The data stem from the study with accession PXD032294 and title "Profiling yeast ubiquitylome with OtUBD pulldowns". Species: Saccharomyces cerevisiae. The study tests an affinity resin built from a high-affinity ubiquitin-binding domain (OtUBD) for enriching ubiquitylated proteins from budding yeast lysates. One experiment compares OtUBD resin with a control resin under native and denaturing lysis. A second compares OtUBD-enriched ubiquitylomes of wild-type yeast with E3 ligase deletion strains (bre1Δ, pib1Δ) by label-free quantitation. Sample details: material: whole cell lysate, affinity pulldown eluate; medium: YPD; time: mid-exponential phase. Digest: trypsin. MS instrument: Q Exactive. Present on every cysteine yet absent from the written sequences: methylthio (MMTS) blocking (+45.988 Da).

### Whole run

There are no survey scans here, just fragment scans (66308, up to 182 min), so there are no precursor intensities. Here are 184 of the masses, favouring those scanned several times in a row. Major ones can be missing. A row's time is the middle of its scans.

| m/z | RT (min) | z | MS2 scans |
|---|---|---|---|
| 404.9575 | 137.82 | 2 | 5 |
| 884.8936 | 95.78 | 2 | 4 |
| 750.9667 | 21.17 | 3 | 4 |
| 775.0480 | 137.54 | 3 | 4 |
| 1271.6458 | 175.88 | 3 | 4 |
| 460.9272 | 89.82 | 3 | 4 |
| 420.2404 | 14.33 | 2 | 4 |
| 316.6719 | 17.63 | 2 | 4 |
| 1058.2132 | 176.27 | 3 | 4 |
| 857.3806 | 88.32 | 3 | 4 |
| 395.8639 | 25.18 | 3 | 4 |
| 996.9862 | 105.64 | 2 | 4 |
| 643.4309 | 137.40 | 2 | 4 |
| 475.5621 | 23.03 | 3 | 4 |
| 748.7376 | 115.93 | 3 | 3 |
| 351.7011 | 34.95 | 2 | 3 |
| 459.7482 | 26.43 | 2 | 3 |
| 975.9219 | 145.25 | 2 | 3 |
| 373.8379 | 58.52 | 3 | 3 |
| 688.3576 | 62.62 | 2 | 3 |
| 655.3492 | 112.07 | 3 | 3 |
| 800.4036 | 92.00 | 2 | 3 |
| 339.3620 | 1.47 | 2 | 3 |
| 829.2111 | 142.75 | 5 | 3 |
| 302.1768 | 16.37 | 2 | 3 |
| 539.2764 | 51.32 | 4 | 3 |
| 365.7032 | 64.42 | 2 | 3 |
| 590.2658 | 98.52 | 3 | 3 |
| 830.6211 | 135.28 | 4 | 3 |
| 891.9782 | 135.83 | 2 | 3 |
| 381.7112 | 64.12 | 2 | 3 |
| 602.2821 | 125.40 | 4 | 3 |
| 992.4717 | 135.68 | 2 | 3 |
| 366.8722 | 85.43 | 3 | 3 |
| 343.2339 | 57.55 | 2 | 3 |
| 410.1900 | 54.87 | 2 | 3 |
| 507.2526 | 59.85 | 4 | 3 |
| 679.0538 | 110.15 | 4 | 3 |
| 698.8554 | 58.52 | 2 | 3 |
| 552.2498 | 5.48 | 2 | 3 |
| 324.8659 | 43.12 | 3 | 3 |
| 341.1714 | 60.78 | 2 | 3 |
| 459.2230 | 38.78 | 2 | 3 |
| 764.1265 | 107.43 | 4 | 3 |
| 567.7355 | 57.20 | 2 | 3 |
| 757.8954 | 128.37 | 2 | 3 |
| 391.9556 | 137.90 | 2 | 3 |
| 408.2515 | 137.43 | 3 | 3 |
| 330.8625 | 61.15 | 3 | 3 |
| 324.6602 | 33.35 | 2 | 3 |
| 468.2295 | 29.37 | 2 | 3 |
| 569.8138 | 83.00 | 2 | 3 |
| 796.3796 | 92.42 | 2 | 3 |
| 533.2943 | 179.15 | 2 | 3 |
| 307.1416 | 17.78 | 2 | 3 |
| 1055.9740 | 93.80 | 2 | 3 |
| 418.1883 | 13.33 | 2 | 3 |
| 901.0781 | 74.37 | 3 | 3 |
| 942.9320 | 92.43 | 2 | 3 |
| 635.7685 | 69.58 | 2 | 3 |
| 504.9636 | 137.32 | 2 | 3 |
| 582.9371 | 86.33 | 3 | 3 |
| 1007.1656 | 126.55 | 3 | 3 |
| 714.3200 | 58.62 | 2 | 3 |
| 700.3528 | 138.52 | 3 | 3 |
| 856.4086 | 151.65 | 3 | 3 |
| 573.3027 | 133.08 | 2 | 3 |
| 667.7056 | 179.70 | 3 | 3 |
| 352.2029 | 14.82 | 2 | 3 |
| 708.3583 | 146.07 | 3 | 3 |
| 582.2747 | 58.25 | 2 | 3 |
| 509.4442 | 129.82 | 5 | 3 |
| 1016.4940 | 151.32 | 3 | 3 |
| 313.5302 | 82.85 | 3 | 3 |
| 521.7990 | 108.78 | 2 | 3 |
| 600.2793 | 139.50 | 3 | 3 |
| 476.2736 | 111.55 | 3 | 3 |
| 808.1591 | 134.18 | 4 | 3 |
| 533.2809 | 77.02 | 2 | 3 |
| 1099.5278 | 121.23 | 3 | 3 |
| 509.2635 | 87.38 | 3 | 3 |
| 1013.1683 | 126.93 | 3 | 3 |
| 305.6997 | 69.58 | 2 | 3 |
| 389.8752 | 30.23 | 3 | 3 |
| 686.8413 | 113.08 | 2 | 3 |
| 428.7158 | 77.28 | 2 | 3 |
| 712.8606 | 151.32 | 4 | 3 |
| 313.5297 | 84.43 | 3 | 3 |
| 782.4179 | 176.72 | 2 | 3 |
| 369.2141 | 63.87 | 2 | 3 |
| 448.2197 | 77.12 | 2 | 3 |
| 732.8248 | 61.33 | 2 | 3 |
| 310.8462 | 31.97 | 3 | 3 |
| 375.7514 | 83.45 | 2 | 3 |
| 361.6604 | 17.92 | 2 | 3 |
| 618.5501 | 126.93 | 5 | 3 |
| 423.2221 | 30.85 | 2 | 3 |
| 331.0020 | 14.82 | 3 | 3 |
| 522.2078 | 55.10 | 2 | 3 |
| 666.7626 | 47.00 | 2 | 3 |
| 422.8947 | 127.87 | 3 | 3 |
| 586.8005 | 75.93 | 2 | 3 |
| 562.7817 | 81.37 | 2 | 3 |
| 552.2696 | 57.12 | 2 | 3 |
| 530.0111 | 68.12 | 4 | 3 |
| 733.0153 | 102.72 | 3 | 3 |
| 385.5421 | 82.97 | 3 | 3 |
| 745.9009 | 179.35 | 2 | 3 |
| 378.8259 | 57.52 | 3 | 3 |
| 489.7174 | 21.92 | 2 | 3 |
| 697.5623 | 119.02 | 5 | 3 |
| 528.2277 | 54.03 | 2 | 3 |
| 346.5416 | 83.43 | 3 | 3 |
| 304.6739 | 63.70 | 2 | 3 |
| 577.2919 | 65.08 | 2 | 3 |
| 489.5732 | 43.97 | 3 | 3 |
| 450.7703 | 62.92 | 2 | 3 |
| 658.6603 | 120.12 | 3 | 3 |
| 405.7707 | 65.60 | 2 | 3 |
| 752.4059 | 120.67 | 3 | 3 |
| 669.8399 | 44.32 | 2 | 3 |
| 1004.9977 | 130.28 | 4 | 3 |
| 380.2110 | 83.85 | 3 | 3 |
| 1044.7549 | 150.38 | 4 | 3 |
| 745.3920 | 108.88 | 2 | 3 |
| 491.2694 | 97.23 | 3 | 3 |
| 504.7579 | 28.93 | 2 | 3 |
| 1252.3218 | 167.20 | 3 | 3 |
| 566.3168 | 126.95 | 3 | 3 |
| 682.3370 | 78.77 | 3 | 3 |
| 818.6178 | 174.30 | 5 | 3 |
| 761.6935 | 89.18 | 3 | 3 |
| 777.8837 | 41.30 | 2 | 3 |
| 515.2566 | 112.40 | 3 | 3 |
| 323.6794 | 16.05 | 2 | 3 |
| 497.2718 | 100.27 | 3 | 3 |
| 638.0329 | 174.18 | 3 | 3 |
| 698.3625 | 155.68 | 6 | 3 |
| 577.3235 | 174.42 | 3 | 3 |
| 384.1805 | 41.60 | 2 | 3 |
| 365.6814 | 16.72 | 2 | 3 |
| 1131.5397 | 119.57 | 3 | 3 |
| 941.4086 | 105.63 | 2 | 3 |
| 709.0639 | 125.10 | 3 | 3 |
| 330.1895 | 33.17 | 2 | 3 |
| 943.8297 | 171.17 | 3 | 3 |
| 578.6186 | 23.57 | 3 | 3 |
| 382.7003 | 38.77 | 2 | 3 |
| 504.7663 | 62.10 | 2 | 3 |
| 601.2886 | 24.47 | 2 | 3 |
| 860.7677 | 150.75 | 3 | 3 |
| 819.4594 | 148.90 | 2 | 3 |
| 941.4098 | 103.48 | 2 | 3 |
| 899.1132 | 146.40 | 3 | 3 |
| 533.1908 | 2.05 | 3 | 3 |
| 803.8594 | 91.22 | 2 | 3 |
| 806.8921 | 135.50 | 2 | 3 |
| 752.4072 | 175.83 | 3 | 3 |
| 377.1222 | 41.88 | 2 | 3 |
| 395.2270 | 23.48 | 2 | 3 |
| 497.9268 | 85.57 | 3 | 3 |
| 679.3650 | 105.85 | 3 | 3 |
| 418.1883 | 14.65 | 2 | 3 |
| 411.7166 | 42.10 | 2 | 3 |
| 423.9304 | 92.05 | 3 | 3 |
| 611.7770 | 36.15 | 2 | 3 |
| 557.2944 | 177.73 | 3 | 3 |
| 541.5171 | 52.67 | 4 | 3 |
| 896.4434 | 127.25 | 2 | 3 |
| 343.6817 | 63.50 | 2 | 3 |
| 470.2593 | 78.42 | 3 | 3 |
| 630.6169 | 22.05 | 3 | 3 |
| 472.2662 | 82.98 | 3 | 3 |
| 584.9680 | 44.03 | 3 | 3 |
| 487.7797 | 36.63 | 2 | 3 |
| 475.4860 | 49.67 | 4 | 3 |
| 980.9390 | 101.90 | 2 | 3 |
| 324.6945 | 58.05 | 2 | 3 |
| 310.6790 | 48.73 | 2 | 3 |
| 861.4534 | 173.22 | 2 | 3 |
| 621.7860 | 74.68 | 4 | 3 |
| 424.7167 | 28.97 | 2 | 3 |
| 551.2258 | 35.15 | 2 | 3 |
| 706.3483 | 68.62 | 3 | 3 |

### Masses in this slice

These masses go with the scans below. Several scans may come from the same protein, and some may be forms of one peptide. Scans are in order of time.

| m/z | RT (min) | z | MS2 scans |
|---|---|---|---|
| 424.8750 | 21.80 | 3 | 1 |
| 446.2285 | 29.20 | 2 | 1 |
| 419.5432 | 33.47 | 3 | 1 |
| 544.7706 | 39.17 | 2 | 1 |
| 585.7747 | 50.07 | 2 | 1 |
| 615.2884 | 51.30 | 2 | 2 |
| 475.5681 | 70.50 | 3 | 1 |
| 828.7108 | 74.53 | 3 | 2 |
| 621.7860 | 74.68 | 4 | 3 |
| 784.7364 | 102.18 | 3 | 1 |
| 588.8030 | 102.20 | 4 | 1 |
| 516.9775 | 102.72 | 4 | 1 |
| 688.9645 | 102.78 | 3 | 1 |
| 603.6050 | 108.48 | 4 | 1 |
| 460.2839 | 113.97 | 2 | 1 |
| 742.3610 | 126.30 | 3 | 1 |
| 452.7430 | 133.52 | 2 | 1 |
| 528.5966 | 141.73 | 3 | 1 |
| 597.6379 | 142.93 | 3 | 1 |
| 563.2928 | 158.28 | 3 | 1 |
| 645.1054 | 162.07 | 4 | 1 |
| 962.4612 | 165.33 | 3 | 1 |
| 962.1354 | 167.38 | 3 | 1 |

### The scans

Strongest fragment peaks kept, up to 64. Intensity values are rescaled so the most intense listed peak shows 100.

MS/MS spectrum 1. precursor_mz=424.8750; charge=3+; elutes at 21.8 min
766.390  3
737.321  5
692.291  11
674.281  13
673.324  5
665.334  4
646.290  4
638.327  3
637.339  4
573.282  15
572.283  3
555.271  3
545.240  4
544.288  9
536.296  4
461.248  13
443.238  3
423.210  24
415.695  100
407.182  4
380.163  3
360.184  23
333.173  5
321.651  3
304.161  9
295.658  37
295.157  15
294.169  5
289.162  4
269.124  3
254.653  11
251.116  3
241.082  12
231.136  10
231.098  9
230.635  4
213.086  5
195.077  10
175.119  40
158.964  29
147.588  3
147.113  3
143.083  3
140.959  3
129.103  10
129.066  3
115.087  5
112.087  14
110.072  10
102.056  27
What each peak is: 102.06 (imm. E); 110.07 (imm. H); 112.09 (imm. R-NH3); 147.59 (b2++); 175.12 (y1); 289.16 (y2); 294.17 (b2); 333.17 (b5++); 423.21 (b3); 443.24 (y4-H2O); 461.25 (y4); 536.30 (b4); 544.29 (y5-CH4SO); 637.34 (a5); 665.33 (b5); 673.32 (y6-CH4SO); 737.32 (y6)
ID: RHEIEM[+15.9949]TANR, very high

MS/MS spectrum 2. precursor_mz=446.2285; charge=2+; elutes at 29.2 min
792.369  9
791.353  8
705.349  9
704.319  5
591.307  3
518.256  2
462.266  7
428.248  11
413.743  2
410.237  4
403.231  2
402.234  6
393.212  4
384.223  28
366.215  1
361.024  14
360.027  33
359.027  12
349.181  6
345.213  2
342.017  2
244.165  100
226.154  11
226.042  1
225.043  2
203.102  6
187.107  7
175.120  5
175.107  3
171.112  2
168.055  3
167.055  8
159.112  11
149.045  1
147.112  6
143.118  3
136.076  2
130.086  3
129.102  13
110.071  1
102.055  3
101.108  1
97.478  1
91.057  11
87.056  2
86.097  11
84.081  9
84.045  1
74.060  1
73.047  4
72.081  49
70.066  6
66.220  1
What each peak is: 72.08 (imm. V); 84.05 (imm. E-H2O); 86.10 (imm. L/I); 87.06 (imm. N); 102.06 (imm. E); 159.11 (a2); 175.12 (y1); 187.11 (b2); 349.18 (y3); 462.27 (y4); 591.31 (y5); 705.35 (y6)
ID: VSNEISSR, very high
Looks chimeric with: VSGEDVER/2 at m/z 445.71, with 403.23 (y3); 518.26 (y4); 704.32 (y6); 791.35 (y7)

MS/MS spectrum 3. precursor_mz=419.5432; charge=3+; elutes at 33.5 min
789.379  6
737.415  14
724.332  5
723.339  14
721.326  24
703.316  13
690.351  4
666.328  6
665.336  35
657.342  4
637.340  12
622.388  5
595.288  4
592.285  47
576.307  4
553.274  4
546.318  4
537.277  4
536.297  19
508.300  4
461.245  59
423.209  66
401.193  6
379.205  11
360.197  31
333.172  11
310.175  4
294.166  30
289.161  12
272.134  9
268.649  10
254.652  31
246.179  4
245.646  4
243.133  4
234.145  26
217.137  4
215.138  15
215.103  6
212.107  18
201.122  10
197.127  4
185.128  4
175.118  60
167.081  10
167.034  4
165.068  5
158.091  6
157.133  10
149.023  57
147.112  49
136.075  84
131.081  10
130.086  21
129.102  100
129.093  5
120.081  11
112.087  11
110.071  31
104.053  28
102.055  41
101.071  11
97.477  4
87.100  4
Against scan 1, the neutral mass is about 16.00 Da lighter. Recurring here: scan 1's b2, b3, b4, b5, b5++, y1, y2 and y4. Moved by the same mass: that scan's y6 to 721.33.
What each peak is: 102.06 (imm. E); 104.05 (imm. M); 110.07 (imm. H); 112.09 (imm. R-NH3); 158.09 (y1-NH3); 175.12 (y1); 212.11 (b3++); 215.14 (int EI-CO); 243.13 (int EI); 268.65 (b4++); 272.13 (y2-NH3); 289.16 (y2); 294.17 (b2); 333.17 (b5++); 360.20 (y3); 423.21 (b3); 461.25 (y4); 508.30 (a4); 536.30 (b4); 592.29 (y5); 637.34 (a5); 665.34 (b5); 703.32 (y6-H2O); 721.33 (y6)
ID: RHEIEMTANR, very high

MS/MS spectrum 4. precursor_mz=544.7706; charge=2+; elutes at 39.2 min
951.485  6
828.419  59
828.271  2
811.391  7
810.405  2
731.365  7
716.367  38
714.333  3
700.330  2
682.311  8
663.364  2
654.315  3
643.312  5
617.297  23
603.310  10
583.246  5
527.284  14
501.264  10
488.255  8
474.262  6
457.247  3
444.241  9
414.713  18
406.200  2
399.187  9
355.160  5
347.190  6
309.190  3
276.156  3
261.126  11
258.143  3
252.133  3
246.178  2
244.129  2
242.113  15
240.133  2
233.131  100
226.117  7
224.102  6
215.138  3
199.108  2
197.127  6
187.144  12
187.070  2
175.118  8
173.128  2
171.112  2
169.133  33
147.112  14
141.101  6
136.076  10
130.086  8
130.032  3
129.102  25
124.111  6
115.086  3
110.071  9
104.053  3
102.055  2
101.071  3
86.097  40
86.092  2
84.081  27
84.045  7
What each peak is: 84.05 (imm. E-H2O); 84.08 (imm. K-NH3); 86.10 (imm. L/I); 101.07 (imm. Q); 102.06 (imm. E); 104.05 (imm. M); 129.10 (y1-H2O); 130.09 (y1-NH3); 147.11 (y1); 197.13 (b2-CH4SO); 226.12 (int PQ); 233.13 (a2); 246.18 (y2); 261.13 (b2); 355.16 (int PQE); 406.20 (y7-NH3++); 414.71 (y7++); 474.26 (y4); 583.25 (int PQENN); 603.31 (y5); 682.31 (int PQENNV); 714.33 (y6-NH3); 731.37 (y6); 810.41 (y7-H2O); 811.39 (y7-NH3); 828.42 (y7)
ID: M[+15.9949]LPQENNVK, high

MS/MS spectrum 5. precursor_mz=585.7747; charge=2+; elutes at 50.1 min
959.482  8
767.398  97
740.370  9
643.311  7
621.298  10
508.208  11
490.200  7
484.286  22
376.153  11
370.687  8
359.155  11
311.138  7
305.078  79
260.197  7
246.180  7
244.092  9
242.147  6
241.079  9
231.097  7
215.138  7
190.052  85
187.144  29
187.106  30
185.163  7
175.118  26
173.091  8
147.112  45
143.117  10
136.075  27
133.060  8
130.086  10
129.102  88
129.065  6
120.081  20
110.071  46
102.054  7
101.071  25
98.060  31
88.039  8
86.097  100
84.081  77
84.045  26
What each peak is: 84.08 (imm. K-NH3); 86.10 (imm. L/I); 88.04 (imm. D); 110.07 (imm. H); 129.10 (y1-H2O); 130.09 (y1-NH3); 147.11 (y1); 190.05 (b1); 241.08 (b2-CH4SO); 260.20 (y2); 305.08 (b2); 376.15 (a3); 484.29 (y4); 621.30 (int PADSHI); 767.40 (y7)
ID: [+42.0106]-M[+15.9949]DVPADSHIK, very high

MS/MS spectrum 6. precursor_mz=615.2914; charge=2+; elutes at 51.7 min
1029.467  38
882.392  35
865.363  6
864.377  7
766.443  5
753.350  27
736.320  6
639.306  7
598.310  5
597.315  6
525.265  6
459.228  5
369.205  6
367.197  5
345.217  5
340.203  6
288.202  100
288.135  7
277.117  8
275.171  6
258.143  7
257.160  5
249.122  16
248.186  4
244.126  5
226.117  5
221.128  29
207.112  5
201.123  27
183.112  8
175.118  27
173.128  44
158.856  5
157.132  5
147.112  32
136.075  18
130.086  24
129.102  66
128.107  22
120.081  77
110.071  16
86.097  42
What each peak is: 120.08 (imm. F); 129.10 (y1-H2O); 130.09 (y1-NH3); 136.08 (imm. Y); 147.11 (y1); 173.13 (a2); 183.11 (b2-H2O); 201.12 (b2); 221.13 (int TF-CO); 249.12 (int TF); 257.16 (y2-H2O); 258.14 (y2-NH3); 275.17 (y2); 277.12 (int FE); 525.27 (y4); 639.31 (y5); 736.32 (y6-NH3); 753.35 (y6); 864.38 (y7-H2O); 865.36 (y7-NH3); 882.39 (y7); 1029.47 (y8)
ID: VTFENNSYQK, very high

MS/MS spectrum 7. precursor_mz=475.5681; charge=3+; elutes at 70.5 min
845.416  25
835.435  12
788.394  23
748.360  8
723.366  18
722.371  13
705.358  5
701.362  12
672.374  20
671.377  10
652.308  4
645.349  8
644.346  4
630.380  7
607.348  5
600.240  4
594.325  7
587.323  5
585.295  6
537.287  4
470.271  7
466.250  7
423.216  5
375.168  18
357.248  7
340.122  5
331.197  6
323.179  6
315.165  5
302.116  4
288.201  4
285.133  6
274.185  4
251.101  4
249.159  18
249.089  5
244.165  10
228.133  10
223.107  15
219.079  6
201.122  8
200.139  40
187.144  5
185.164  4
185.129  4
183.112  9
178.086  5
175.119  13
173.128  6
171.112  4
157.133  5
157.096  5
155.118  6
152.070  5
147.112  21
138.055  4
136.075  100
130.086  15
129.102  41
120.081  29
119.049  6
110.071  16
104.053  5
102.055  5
What each peak is: 104.05 (imm. M); 110.07 (imm. H); 120.08 (imm. F); 129.10 (y1-H2O); 130.09 (y1-NH3); 136.08 (imm. Y); 147.11 (y1); 157.13 (a2); 185.13 (b2); 340.12 (int DSH); 423.22 (y7++); 470.27 (y4); 585.30 (y5); 600.24 (int PYDSH); 748.36 (y6); 845.42 (y7)
ID: IAM[+15.9949]TFPYDSHVK, very high

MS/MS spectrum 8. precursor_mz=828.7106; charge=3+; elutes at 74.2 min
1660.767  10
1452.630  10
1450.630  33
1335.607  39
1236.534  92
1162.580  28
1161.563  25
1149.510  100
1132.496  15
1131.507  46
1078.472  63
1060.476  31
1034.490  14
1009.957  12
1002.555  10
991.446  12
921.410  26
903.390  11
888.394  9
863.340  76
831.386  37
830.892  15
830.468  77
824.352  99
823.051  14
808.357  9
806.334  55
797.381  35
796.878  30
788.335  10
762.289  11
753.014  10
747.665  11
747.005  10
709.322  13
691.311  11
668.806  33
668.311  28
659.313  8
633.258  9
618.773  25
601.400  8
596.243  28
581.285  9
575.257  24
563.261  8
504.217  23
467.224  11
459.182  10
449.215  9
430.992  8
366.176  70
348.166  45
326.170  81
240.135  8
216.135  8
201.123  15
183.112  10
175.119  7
What each peak is: 175.12 (y1); 504.22 (b9++); 575.26 (b11++); 618.77 (b12++); 1078.47 (b10); 1131.51 (b11-H2O); 1149.51 (b11); 1236.53 (b12)
ID: YGVEGDEKEAASYFYTMFAFR with an M+3 precursor, low

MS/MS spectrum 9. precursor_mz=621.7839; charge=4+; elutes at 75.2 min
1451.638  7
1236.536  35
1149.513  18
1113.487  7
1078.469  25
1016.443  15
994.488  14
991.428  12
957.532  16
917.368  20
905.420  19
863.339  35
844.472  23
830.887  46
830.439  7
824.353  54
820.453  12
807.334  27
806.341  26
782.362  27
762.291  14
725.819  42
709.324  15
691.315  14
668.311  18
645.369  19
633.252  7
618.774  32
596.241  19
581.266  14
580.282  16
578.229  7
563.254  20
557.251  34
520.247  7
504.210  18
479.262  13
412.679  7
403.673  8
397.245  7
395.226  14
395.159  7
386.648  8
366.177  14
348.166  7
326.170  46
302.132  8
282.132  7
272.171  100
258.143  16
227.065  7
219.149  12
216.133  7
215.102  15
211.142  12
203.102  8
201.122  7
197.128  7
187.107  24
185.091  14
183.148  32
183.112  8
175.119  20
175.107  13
What each peak is: 175.12 (y1); 618.77 (b12++); 1078.47 (b10); 1149.51 (b11); 1236.54 (b12)
ID: YGVEGDEKEAASYFYTMFAFR with an M+3 precursor, very low

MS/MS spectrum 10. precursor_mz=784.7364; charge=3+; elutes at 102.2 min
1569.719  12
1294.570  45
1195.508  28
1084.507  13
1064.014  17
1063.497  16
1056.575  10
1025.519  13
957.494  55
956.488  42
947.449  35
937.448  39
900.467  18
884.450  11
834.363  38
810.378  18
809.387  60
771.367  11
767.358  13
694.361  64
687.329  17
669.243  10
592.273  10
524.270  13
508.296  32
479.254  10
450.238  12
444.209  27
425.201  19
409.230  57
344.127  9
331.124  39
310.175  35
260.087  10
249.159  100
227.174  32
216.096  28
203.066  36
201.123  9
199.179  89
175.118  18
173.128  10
What each peak is: 173.13 (int IS-CO); 175.12 (y1); 199.18 (a2); 201.12 (int IS); 216.10 (int SQ); 227.17 (b2); 331.12 (int SQD); 409.23 (y3); 444.21 (int ISQD); 508.30 (y4); 694.36 (y6); 809.39 (y7); 937.45 (y8); 947.45 (y16-NH3++); 1063.50 (y18++); 1084.51 (y9); 1294.57 (y11-H2O); 1569.72 (y13)
ID: LISQDILKENNFQDGEVPHR, high

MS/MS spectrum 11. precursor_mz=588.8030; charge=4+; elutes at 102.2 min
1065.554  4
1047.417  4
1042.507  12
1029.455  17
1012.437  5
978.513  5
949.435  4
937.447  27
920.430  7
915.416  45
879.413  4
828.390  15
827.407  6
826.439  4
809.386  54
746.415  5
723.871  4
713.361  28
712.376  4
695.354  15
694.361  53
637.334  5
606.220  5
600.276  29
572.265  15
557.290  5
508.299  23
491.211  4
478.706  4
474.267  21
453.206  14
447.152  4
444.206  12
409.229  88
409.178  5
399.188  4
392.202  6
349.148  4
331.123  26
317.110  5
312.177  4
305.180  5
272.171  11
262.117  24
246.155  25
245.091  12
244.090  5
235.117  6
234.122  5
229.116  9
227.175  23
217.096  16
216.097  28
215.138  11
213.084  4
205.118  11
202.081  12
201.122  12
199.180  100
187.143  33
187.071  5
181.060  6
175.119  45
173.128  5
Same neutral mass as scan 10, in a different charge state and at about the same time. The peaks in common include scan 10's b2, y1, y3, y4, y6, y7 and y8.
What each peak is: 173.13 (int IS-CO); 175.12 (y1); 187.07 (int GE); 199.18 (a2); 201.12 (int IS); 205.12 (y3++); 216.10 (int SQ); 227.18 (b2); 229.12 (int DI); 235.12 (int PH); 244.09 (int QD); 312.18 (y2); 331.12 (int SQD); 392.20 (y3-NH3); 409.23 (y3); 444.21 (int ISQD); 508.30 (y4); 557.29 (b5); 637.33 (y5); 694.36 (y6); 809.39 (y7); 937.45 (y8)
ID: LISQDILKENNFQDGEVPHR, very high
Looks chimeric with: FNSDLFYDR/2 at m/z 588.77, with 262.12 (b2); 349.15 (b3); 453.21 (y3); 600.28 (y4); 713.36 (y5); 828.39 (y6); 915.42 (y7); 1029.46 (y8)

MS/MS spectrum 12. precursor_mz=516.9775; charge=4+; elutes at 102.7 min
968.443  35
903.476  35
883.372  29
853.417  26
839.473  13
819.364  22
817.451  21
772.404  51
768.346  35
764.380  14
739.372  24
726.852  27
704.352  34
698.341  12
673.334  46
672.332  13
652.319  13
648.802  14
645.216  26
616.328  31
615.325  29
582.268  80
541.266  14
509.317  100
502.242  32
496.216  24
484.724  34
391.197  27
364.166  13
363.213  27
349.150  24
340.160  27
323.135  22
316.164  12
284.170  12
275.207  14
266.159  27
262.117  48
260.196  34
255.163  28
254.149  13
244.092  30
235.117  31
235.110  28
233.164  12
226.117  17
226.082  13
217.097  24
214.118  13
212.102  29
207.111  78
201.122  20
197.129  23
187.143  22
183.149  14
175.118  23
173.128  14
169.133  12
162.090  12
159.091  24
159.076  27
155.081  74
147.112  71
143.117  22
What each peak is: 147.11 (y1); 207.11 (a2); 217.10 (b2-H2O); 235.11 (b2); 255.16 (y4++); 275.21 (y2); 340.16 (int PNQ); 349.15 (int SFN); 363.21 (int PHK); 364.17 (b3-H2O); 484.72 (y8++); 496.22 (b4); 509.32 (y4); 541.27 (y9++); 645.22 (b5); 739.37 (y6); 853.42 (y7); 968.44 (y8)
ID: FSFNCPNQIDNDDPHKK, very high

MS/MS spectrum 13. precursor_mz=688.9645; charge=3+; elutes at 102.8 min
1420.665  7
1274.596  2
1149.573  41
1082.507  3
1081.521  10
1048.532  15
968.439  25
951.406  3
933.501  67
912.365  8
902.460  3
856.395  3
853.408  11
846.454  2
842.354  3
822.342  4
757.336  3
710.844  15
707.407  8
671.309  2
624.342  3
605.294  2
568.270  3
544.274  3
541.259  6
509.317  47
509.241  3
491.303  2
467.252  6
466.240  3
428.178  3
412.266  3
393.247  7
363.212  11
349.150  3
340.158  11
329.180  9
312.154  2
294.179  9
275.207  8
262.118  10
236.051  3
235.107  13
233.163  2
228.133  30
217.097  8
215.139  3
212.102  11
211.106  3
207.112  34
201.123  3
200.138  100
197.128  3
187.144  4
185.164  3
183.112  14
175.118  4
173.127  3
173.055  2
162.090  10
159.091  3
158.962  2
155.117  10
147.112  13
The same neutral mass as scan 12, in a different charge state and at about the same time. The peaks in common include scan 12's b2, y1, y2, y4, y7, y8 and y9++.
What each peak is: 147.11 (y1); 207.11 (a2); 217.10 (b2-H2O); 235.11 (b2); 275.21 (y2); 340.16 (int PNQ); 349.15 (int SFN); 363.21 (int PHK); 412.27 (y3); 491.30 (y4-H2O); 509.32 (y4); 541.26 (y9++); 568.27 (int PNQID); 605.29 (y10++); 624.34 (y5); 710.84 (y12++); 842.35 (y14++); 853.41 (y7); 951.41 (y8-NH3); 968.44 (y8); 1081.52 (y9); 1420.67 (y12)
ID: FSFNCPNQIDNDDPHKK, high
Looks chimeric with: NITDPESNIVFK/2 at m/z 688.85, with 228.13 (b2); 294.18 (y2); 329.18 (b3); 393.25 (y3); 707.41 (y6); 757.34 (b7); 933.50 (y8); 1048.53 (y9); 1149.57 (y10)

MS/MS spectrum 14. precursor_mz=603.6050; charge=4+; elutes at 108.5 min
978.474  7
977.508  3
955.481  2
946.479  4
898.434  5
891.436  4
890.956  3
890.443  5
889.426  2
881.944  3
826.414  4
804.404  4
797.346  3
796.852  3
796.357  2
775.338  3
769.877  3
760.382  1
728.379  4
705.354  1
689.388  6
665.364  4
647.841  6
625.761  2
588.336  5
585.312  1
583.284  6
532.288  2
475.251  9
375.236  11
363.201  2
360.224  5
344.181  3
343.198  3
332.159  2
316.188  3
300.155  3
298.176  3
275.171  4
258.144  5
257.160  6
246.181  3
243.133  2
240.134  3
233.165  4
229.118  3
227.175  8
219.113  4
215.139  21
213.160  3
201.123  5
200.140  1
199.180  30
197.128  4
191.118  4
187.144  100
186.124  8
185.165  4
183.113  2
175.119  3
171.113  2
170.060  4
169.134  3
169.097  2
What each peak is: none made
ID: unidentified

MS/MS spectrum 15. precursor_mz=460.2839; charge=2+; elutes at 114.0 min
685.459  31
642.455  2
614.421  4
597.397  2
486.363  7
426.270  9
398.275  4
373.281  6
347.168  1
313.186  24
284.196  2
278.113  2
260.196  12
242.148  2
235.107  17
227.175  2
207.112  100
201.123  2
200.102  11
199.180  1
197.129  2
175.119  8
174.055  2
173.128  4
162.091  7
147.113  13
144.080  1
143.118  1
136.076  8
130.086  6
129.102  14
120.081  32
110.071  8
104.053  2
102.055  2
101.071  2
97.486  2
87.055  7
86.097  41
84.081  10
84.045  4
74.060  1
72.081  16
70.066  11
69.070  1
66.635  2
What each peak is: 84.05 (imm. Q-NH3); 84.08 (imm. K-NH3); 86.10 (imm. L/I); 101.07 (imm. Q); 120.08 (imm. F); 129.10 (y1-H2O); 130.09 (y1-NH3); 147.11 (y1); 199.18 (int LI-CO); 200.10 (int AQ); 207.11 (a2); 227.18 (int LI); 235.11 (b2); 242.15 (int QL); 260.20 (y2); 313.19 (int AQL); 347.17 (int FAQ); 373.28 (y3); 426.27 (int AQLI); 486.36 (y4); 597.40 (y5-NH3); 614.42 (y5); 685.46 (y6)
ID: SFAQLIIK, very high

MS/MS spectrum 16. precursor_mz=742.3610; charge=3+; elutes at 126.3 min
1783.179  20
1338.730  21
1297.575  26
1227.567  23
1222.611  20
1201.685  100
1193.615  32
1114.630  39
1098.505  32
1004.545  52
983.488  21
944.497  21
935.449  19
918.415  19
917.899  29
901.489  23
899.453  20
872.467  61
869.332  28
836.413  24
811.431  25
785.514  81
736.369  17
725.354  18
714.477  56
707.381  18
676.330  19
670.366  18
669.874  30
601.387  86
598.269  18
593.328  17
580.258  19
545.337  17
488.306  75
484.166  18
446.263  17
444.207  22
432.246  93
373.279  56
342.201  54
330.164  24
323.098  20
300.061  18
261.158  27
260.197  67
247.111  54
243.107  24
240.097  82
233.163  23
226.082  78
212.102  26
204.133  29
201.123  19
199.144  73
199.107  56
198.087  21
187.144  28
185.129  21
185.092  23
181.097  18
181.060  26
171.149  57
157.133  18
What each peak is: 187.14 (y3++); 226.08 (b2-NH3); 243.11 (b2); 260.20 (y2); 342.20 (int LLD); 373.28 (y3); 488.31 (y4); 601.39 (y5); 669.87 (y12++); 714.48 (y6); 736.37 (p-H2O+++); 785.51 (y7); 811.43 (y15-H2O++); 869.33 (b8-H2O); 917.90 (b17-H2O++); 983.49 (y18-NH3++); 1114.63 (y10); 1201.69 (y11); 1338.73 (y12)
ID: QNNNDETAHSNSQALLDLLK, very high

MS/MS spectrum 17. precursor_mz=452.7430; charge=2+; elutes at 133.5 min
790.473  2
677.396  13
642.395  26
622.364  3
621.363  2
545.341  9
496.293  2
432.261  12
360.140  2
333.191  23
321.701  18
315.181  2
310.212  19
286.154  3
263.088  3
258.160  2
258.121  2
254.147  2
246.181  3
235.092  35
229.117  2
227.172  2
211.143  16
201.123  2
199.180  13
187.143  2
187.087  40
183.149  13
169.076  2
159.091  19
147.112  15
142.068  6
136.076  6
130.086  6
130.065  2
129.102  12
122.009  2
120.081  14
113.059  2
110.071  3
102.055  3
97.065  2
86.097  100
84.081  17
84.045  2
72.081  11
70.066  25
What each peak is: 70.07 (imm. P); 72.08 (imm. V); 84.08 (imm. K-NH3); 86.10 (imm. L/I); 129.10 (y1-H2O); 130.09 (y1-NH3); 147.11 (y1); 159.09 (imm. W); 183.15 (int PL-CO); 211.14 (int PL); 235.09 (a2); 258.16 (int VW-CO); 263.09 (b2); 286.15 (int VW); 310.21 (int PLV); 315.18 (y2-H2O); 321.70 (y5++); 333.19 (y2); 360.14 (b3); 432.26 (y3); 496.29 (int PLVW); 545.34 (y4); 642.40 (y5)
ID: LCPLVWK, very high

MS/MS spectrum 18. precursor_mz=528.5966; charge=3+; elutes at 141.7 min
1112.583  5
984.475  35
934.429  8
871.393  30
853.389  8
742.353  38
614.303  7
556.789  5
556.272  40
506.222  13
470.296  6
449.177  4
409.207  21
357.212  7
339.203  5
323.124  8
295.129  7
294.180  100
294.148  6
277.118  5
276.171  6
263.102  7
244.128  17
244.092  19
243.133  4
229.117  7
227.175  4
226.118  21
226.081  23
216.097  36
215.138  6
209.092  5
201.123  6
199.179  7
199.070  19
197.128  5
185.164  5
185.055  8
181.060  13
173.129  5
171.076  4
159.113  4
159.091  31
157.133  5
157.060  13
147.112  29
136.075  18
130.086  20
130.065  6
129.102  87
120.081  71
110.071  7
What each peak is: 120.08 (imm. F); 129.10 (y1-H2O); 130.09 (y1-NH3); 147.11 (y1); 159.09 (imm. W); 201.12 (int ID-CO); 215.14 (int EI-CO); 216.10 (a2); 226.08 (b2-H2O); 229.12 (int ID); 243.13 (int EI); 244.09 (b2); 244.13 (int DK); 263.10 (int FD); 276.17 (y2-H2O); 294.18 (y2); 357.21 (int IDK); 409.21 (y3); 449.18 (int WFD); 470.30 (int IDKI); 556.27 (y4); 556.79 (y8++); 614.30 (y9++); 742.35 (y5); 853.39 (y6-H2O); 871.39 (y6); 984.48 (y7)
ID: NEIDKIEWFDFK, very high

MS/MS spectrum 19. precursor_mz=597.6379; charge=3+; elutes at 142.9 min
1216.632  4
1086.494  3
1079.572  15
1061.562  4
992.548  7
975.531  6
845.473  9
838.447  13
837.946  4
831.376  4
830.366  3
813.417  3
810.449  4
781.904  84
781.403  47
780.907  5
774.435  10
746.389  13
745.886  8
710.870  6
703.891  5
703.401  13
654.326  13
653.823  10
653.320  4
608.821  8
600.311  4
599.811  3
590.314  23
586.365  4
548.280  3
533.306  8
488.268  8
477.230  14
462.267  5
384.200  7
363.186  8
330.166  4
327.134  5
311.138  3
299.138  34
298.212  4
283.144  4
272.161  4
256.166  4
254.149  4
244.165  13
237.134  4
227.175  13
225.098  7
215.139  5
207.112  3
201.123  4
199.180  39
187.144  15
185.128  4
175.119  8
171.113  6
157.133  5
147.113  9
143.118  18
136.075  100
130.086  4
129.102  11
What each peak is: none made
ID: no peptide assigned

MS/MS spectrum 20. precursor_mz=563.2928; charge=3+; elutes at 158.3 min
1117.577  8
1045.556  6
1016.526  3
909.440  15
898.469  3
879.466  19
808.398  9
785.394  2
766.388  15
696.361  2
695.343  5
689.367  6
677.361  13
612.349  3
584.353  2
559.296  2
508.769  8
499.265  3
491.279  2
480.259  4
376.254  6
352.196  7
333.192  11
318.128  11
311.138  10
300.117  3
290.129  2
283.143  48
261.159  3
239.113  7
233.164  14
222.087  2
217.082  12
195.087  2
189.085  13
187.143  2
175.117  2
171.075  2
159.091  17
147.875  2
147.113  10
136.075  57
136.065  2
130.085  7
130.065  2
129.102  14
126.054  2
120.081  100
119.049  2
What each peak is: 120.08 (imm. F); 129.10 (y1-H2O); 130.09 (y1-NH3); 136.08 (imm. Y); 147.11 (y1); 159.09 (imm. W); 233.16 (int FI-CO); 239.11 (int TH); 261.16 (int FI); 283.14 (a2); 311.14 (b2); 333.19 (y2); 352.20 (int ITH); 480.26 (y3); 499.27 (int FITH); 508.77 (y8++); 559.30 (y9++); 689.37 (y11++); 695.34 (y5); 766.39 (y6); 879.47 (y7); 1016.53 (y8); 1117.58 (y9)
ID: FYFITHLASQFWK, very high

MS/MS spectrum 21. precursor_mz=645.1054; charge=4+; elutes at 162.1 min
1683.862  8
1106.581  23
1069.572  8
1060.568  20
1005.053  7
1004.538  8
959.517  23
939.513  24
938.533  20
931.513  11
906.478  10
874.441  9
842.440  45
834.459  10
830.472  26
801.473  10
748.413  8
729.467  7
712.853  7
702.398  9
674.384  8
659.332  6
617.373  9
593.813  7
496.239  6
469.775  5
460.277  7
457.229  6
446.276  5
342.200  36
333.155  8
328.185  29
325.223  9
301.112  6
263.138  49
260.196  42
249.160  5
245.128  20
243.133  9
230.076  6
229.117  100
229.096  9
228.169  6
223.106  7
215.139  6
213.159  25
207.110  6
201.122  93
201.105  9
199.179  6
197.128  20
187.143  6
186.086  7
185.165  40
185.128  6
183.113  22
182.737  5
What each peak is: 185.13 (int LA); 185.17 (int LV-CO); 197.13 (int PV); 201.12 (a2); 213.16 (int LV); 215.14 (int IE-CO); 228.17 (int VK); 229.12 (b2); 243.13 (int IE); 245.13 (int PF); 260.20 (y2); 325.22 (int PVK); 328.19 (int DLV); 342.20 (b3); 457.23 (int DLVE); 460.28 (y4); 469.78 (y8++); 617.37 (b11-H2O++); 702.40 (y6); 748.41 (b7-H2O); 801.47 (y7); 842.44 (y14++); 906.48 (y15++); 938.53 (y8); 1004.54 (y17++); 1060.57 (y18-NH3++); 1069.57 (y9); 1683.86 (y14)
ID: IDLVEPVKPFIEQMHVELAELK, very high

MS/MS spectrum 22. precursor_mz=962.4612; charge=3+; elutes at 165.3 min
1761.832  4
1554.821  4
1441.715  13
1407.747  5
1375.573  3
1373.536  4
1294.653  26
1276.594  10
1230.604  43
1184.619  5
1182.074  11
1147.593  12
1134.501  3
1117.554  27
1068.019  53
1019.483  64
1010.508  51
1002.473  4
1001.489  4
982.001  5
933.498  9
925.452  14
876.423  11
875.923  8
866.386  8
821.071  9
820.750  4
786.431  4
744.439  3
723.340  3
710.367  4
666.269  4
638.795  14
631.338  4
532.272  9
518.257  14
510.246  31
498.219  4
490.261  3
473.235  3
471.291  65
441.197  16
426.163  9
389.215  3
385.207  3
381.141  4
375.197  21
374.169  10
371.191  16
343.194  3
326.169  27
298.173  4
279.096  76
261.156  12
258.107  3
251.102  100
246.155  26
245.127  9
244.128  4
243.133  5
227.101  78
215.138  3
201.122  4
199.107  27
What each peak is: 199.11 (int PE-CO); 227.10 (int PE); 245.13 (int FP); 246.16 (y2); 251.10 (a2); 258.11 (int DAA); 261.16 (int FL); 279.10 (b2); 326.17 (int PEV); 374.17 (int FPE); 375.20 (y3); 385.21 (int VN[+0.9840]GI); 426.16 (b3); 441.20 (int PEVN[+0.9840]); 473.24 (int FPEV); 498.22 (int PEVN[+0.9840]G); 510.25 (y8++); 638.80 (y11++); 875.92 (y15++); 876.42 (y15++ iso1); 925.45 (y16++); 982.00 (y17++); 1010.51 (y18++); 1019.48 (y8); 1068.02 (y19++); 1117.55 (y20++); 1134.50 (y9); 1182.07 (y21++); 1230.60 (y22++); 1276.59 (y11)
ID: DYFPEVN[+0.9840]GIVFLVDAADPERFDEAR, very high

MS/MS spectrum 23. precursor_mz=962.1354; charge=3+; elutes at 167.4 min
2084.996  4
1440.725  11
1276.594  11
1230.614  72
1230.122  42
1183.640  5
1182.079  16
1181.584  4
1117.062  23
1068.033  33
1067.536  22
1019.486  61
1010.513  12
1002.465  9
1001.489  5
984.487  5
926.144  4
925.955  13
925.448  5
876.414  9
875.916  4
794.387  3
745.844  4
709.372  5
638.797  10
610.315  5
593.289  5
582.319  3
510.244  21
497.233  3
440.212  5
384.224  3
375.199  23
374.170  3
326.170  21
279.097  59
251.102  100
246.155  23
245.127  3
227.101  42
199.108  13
Against scan 22, this peptide measures about 0.98 Da lighter. Shared peaks include scan 22's y3, y8, y8++, y11, y11++, y15++, y16++ and y18++. Shifted by that mass, divided by the ion's charge: scan 22's y19++ to 1067.54, y20++ to 1117.06, y21++ to 1181.58, y22++ to 1230.12.
What each peak is: 199.11 (int PE-CO); 227.10 (int PE); 245.13 (int FP); 246.16 (y2); 251.10 (a2); 279.10 (b2); 326.17 (int PEV); 374.17 (int FPE); 375.20 (y3); 384.22 (int VNGI); 440.21 (int PEVN); 497.23 (int PEVNG); 510.24 (y8++); 610.32 (int PEVNGI); 638.80 (y11++); 745.84 (y13++); 875.92 (y15++); 925.45 (y16++); 1001.49 (y8-H2O); 1002.47 (y8-NH3); 1010.51 (y18++); 1019.49 (y8); 1067.54 (y19++); 1068.03 (y19++ iso1); 1117.06 (y20++); 1181.58 (y21++); 1230.12 (y22++); 1230.61 (y22++ iso1); 1276.59 (y11)
ID: DYFPEVNGIVFLVDAADPERFDEAR, very high

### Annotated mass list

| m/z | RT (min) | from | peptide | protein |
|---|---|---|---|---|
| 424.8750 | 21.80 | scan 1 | RHEIEM[+15.9949]TANR | ABD1 |
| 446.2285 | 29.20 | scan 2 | VSNEISSR | BUD7 |
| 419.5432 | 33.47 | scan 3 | RHEIEMTANR | ABD1 |
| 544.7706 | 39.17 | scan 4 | M[+15.9949]LPQENNVK | TAE1 |
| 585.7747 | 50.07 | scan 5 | [+42.0106]-M[+15.9949]DVPADSHIK | TAE1 |
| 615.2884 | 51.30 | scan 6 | VTFENNSYQK | ABD1 |
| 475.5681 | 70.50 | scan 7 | IAM[+15.9949]TFPYDSHVK | HOC1 |
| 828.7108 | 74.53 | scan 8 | YGVEGDEKEAASYFYTMFAFR with an M+3 precursor (only a guess) | ABD1, if the peptide is right |
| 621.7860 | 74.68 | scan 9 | YGVEGDEKEAASYFYTMFAFR with an M+3 precursor (only a guess) | ABD1, if the peptide is right |
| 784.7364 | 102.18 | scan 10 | LISQDILKENNFQDGEVPHR | DCP2 |
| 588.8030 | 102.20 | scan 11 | LISQDILKENNFQDGEVPHR | DCP2 |
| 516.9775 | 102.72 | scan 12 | FSFNCPNQIDNDDPHKK | HOC1 |
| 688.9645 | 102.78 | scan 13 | FSFNCPNQIDNDDPHKK | HOC1 |
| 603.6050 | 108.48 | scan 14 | unlabelled | - |
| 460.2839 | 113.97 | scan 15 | SFAQLIIK | DCP2 |
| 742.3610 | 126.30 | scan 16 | QNNNDETAHSNSQALLDLLK | DCP2 |
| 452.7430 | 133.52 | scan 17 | LCPLVWK | DCP2 |
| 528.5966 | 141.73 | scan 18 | NEIDKIEWFDFK | DCP2 |
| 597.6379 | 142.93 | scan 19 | unlabelled | - |
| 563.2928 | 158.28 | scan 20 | FYFITHLASQFWK | HOC1 |
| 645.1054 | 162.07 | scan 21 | IDLVEPVKPFIEQMHVELAELK | TAE1 |
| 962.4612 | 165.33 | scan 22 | DYFPEVN[+0.9840]GIVFLVDAADPERFDEAR | SAR1 |
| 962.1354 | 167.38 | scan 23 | DYFPEVNGIVFLVDAADPERFDEAR | SAR1 |

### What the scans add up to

- Scans 1, 3 and 6: 2 peptides of mRNA cap guanine-N(7) methyltransferase (ABD1, P32783). These scans cover residues 105-114 and 312-321 of its 436 residues. Scans 8 and 9 may belong here too.
- Scans 4, 5 and 21: 3 peptides of Alpha N-terminal protein methyltransferase 1 (TAE1, P38340). These scans cover residues 1-10, 57-65 and 89-110 of its 232 residues.
- Scans 7, 12, 13 and 20: 3 peptides of Putative glycosyltransferase HOC1 (HOC1, P47124). These scans cover residues 118-129 and 359-388 of its 396 residues.
- Scans 10, 11, 15, 16, 17 and 18: 5 peptides of m7GpppN-mRNA hydrolase (DCP2, P53550). These scans cover residues 70-84, 197-208, 478-497 and 654-673 of its 970 residues.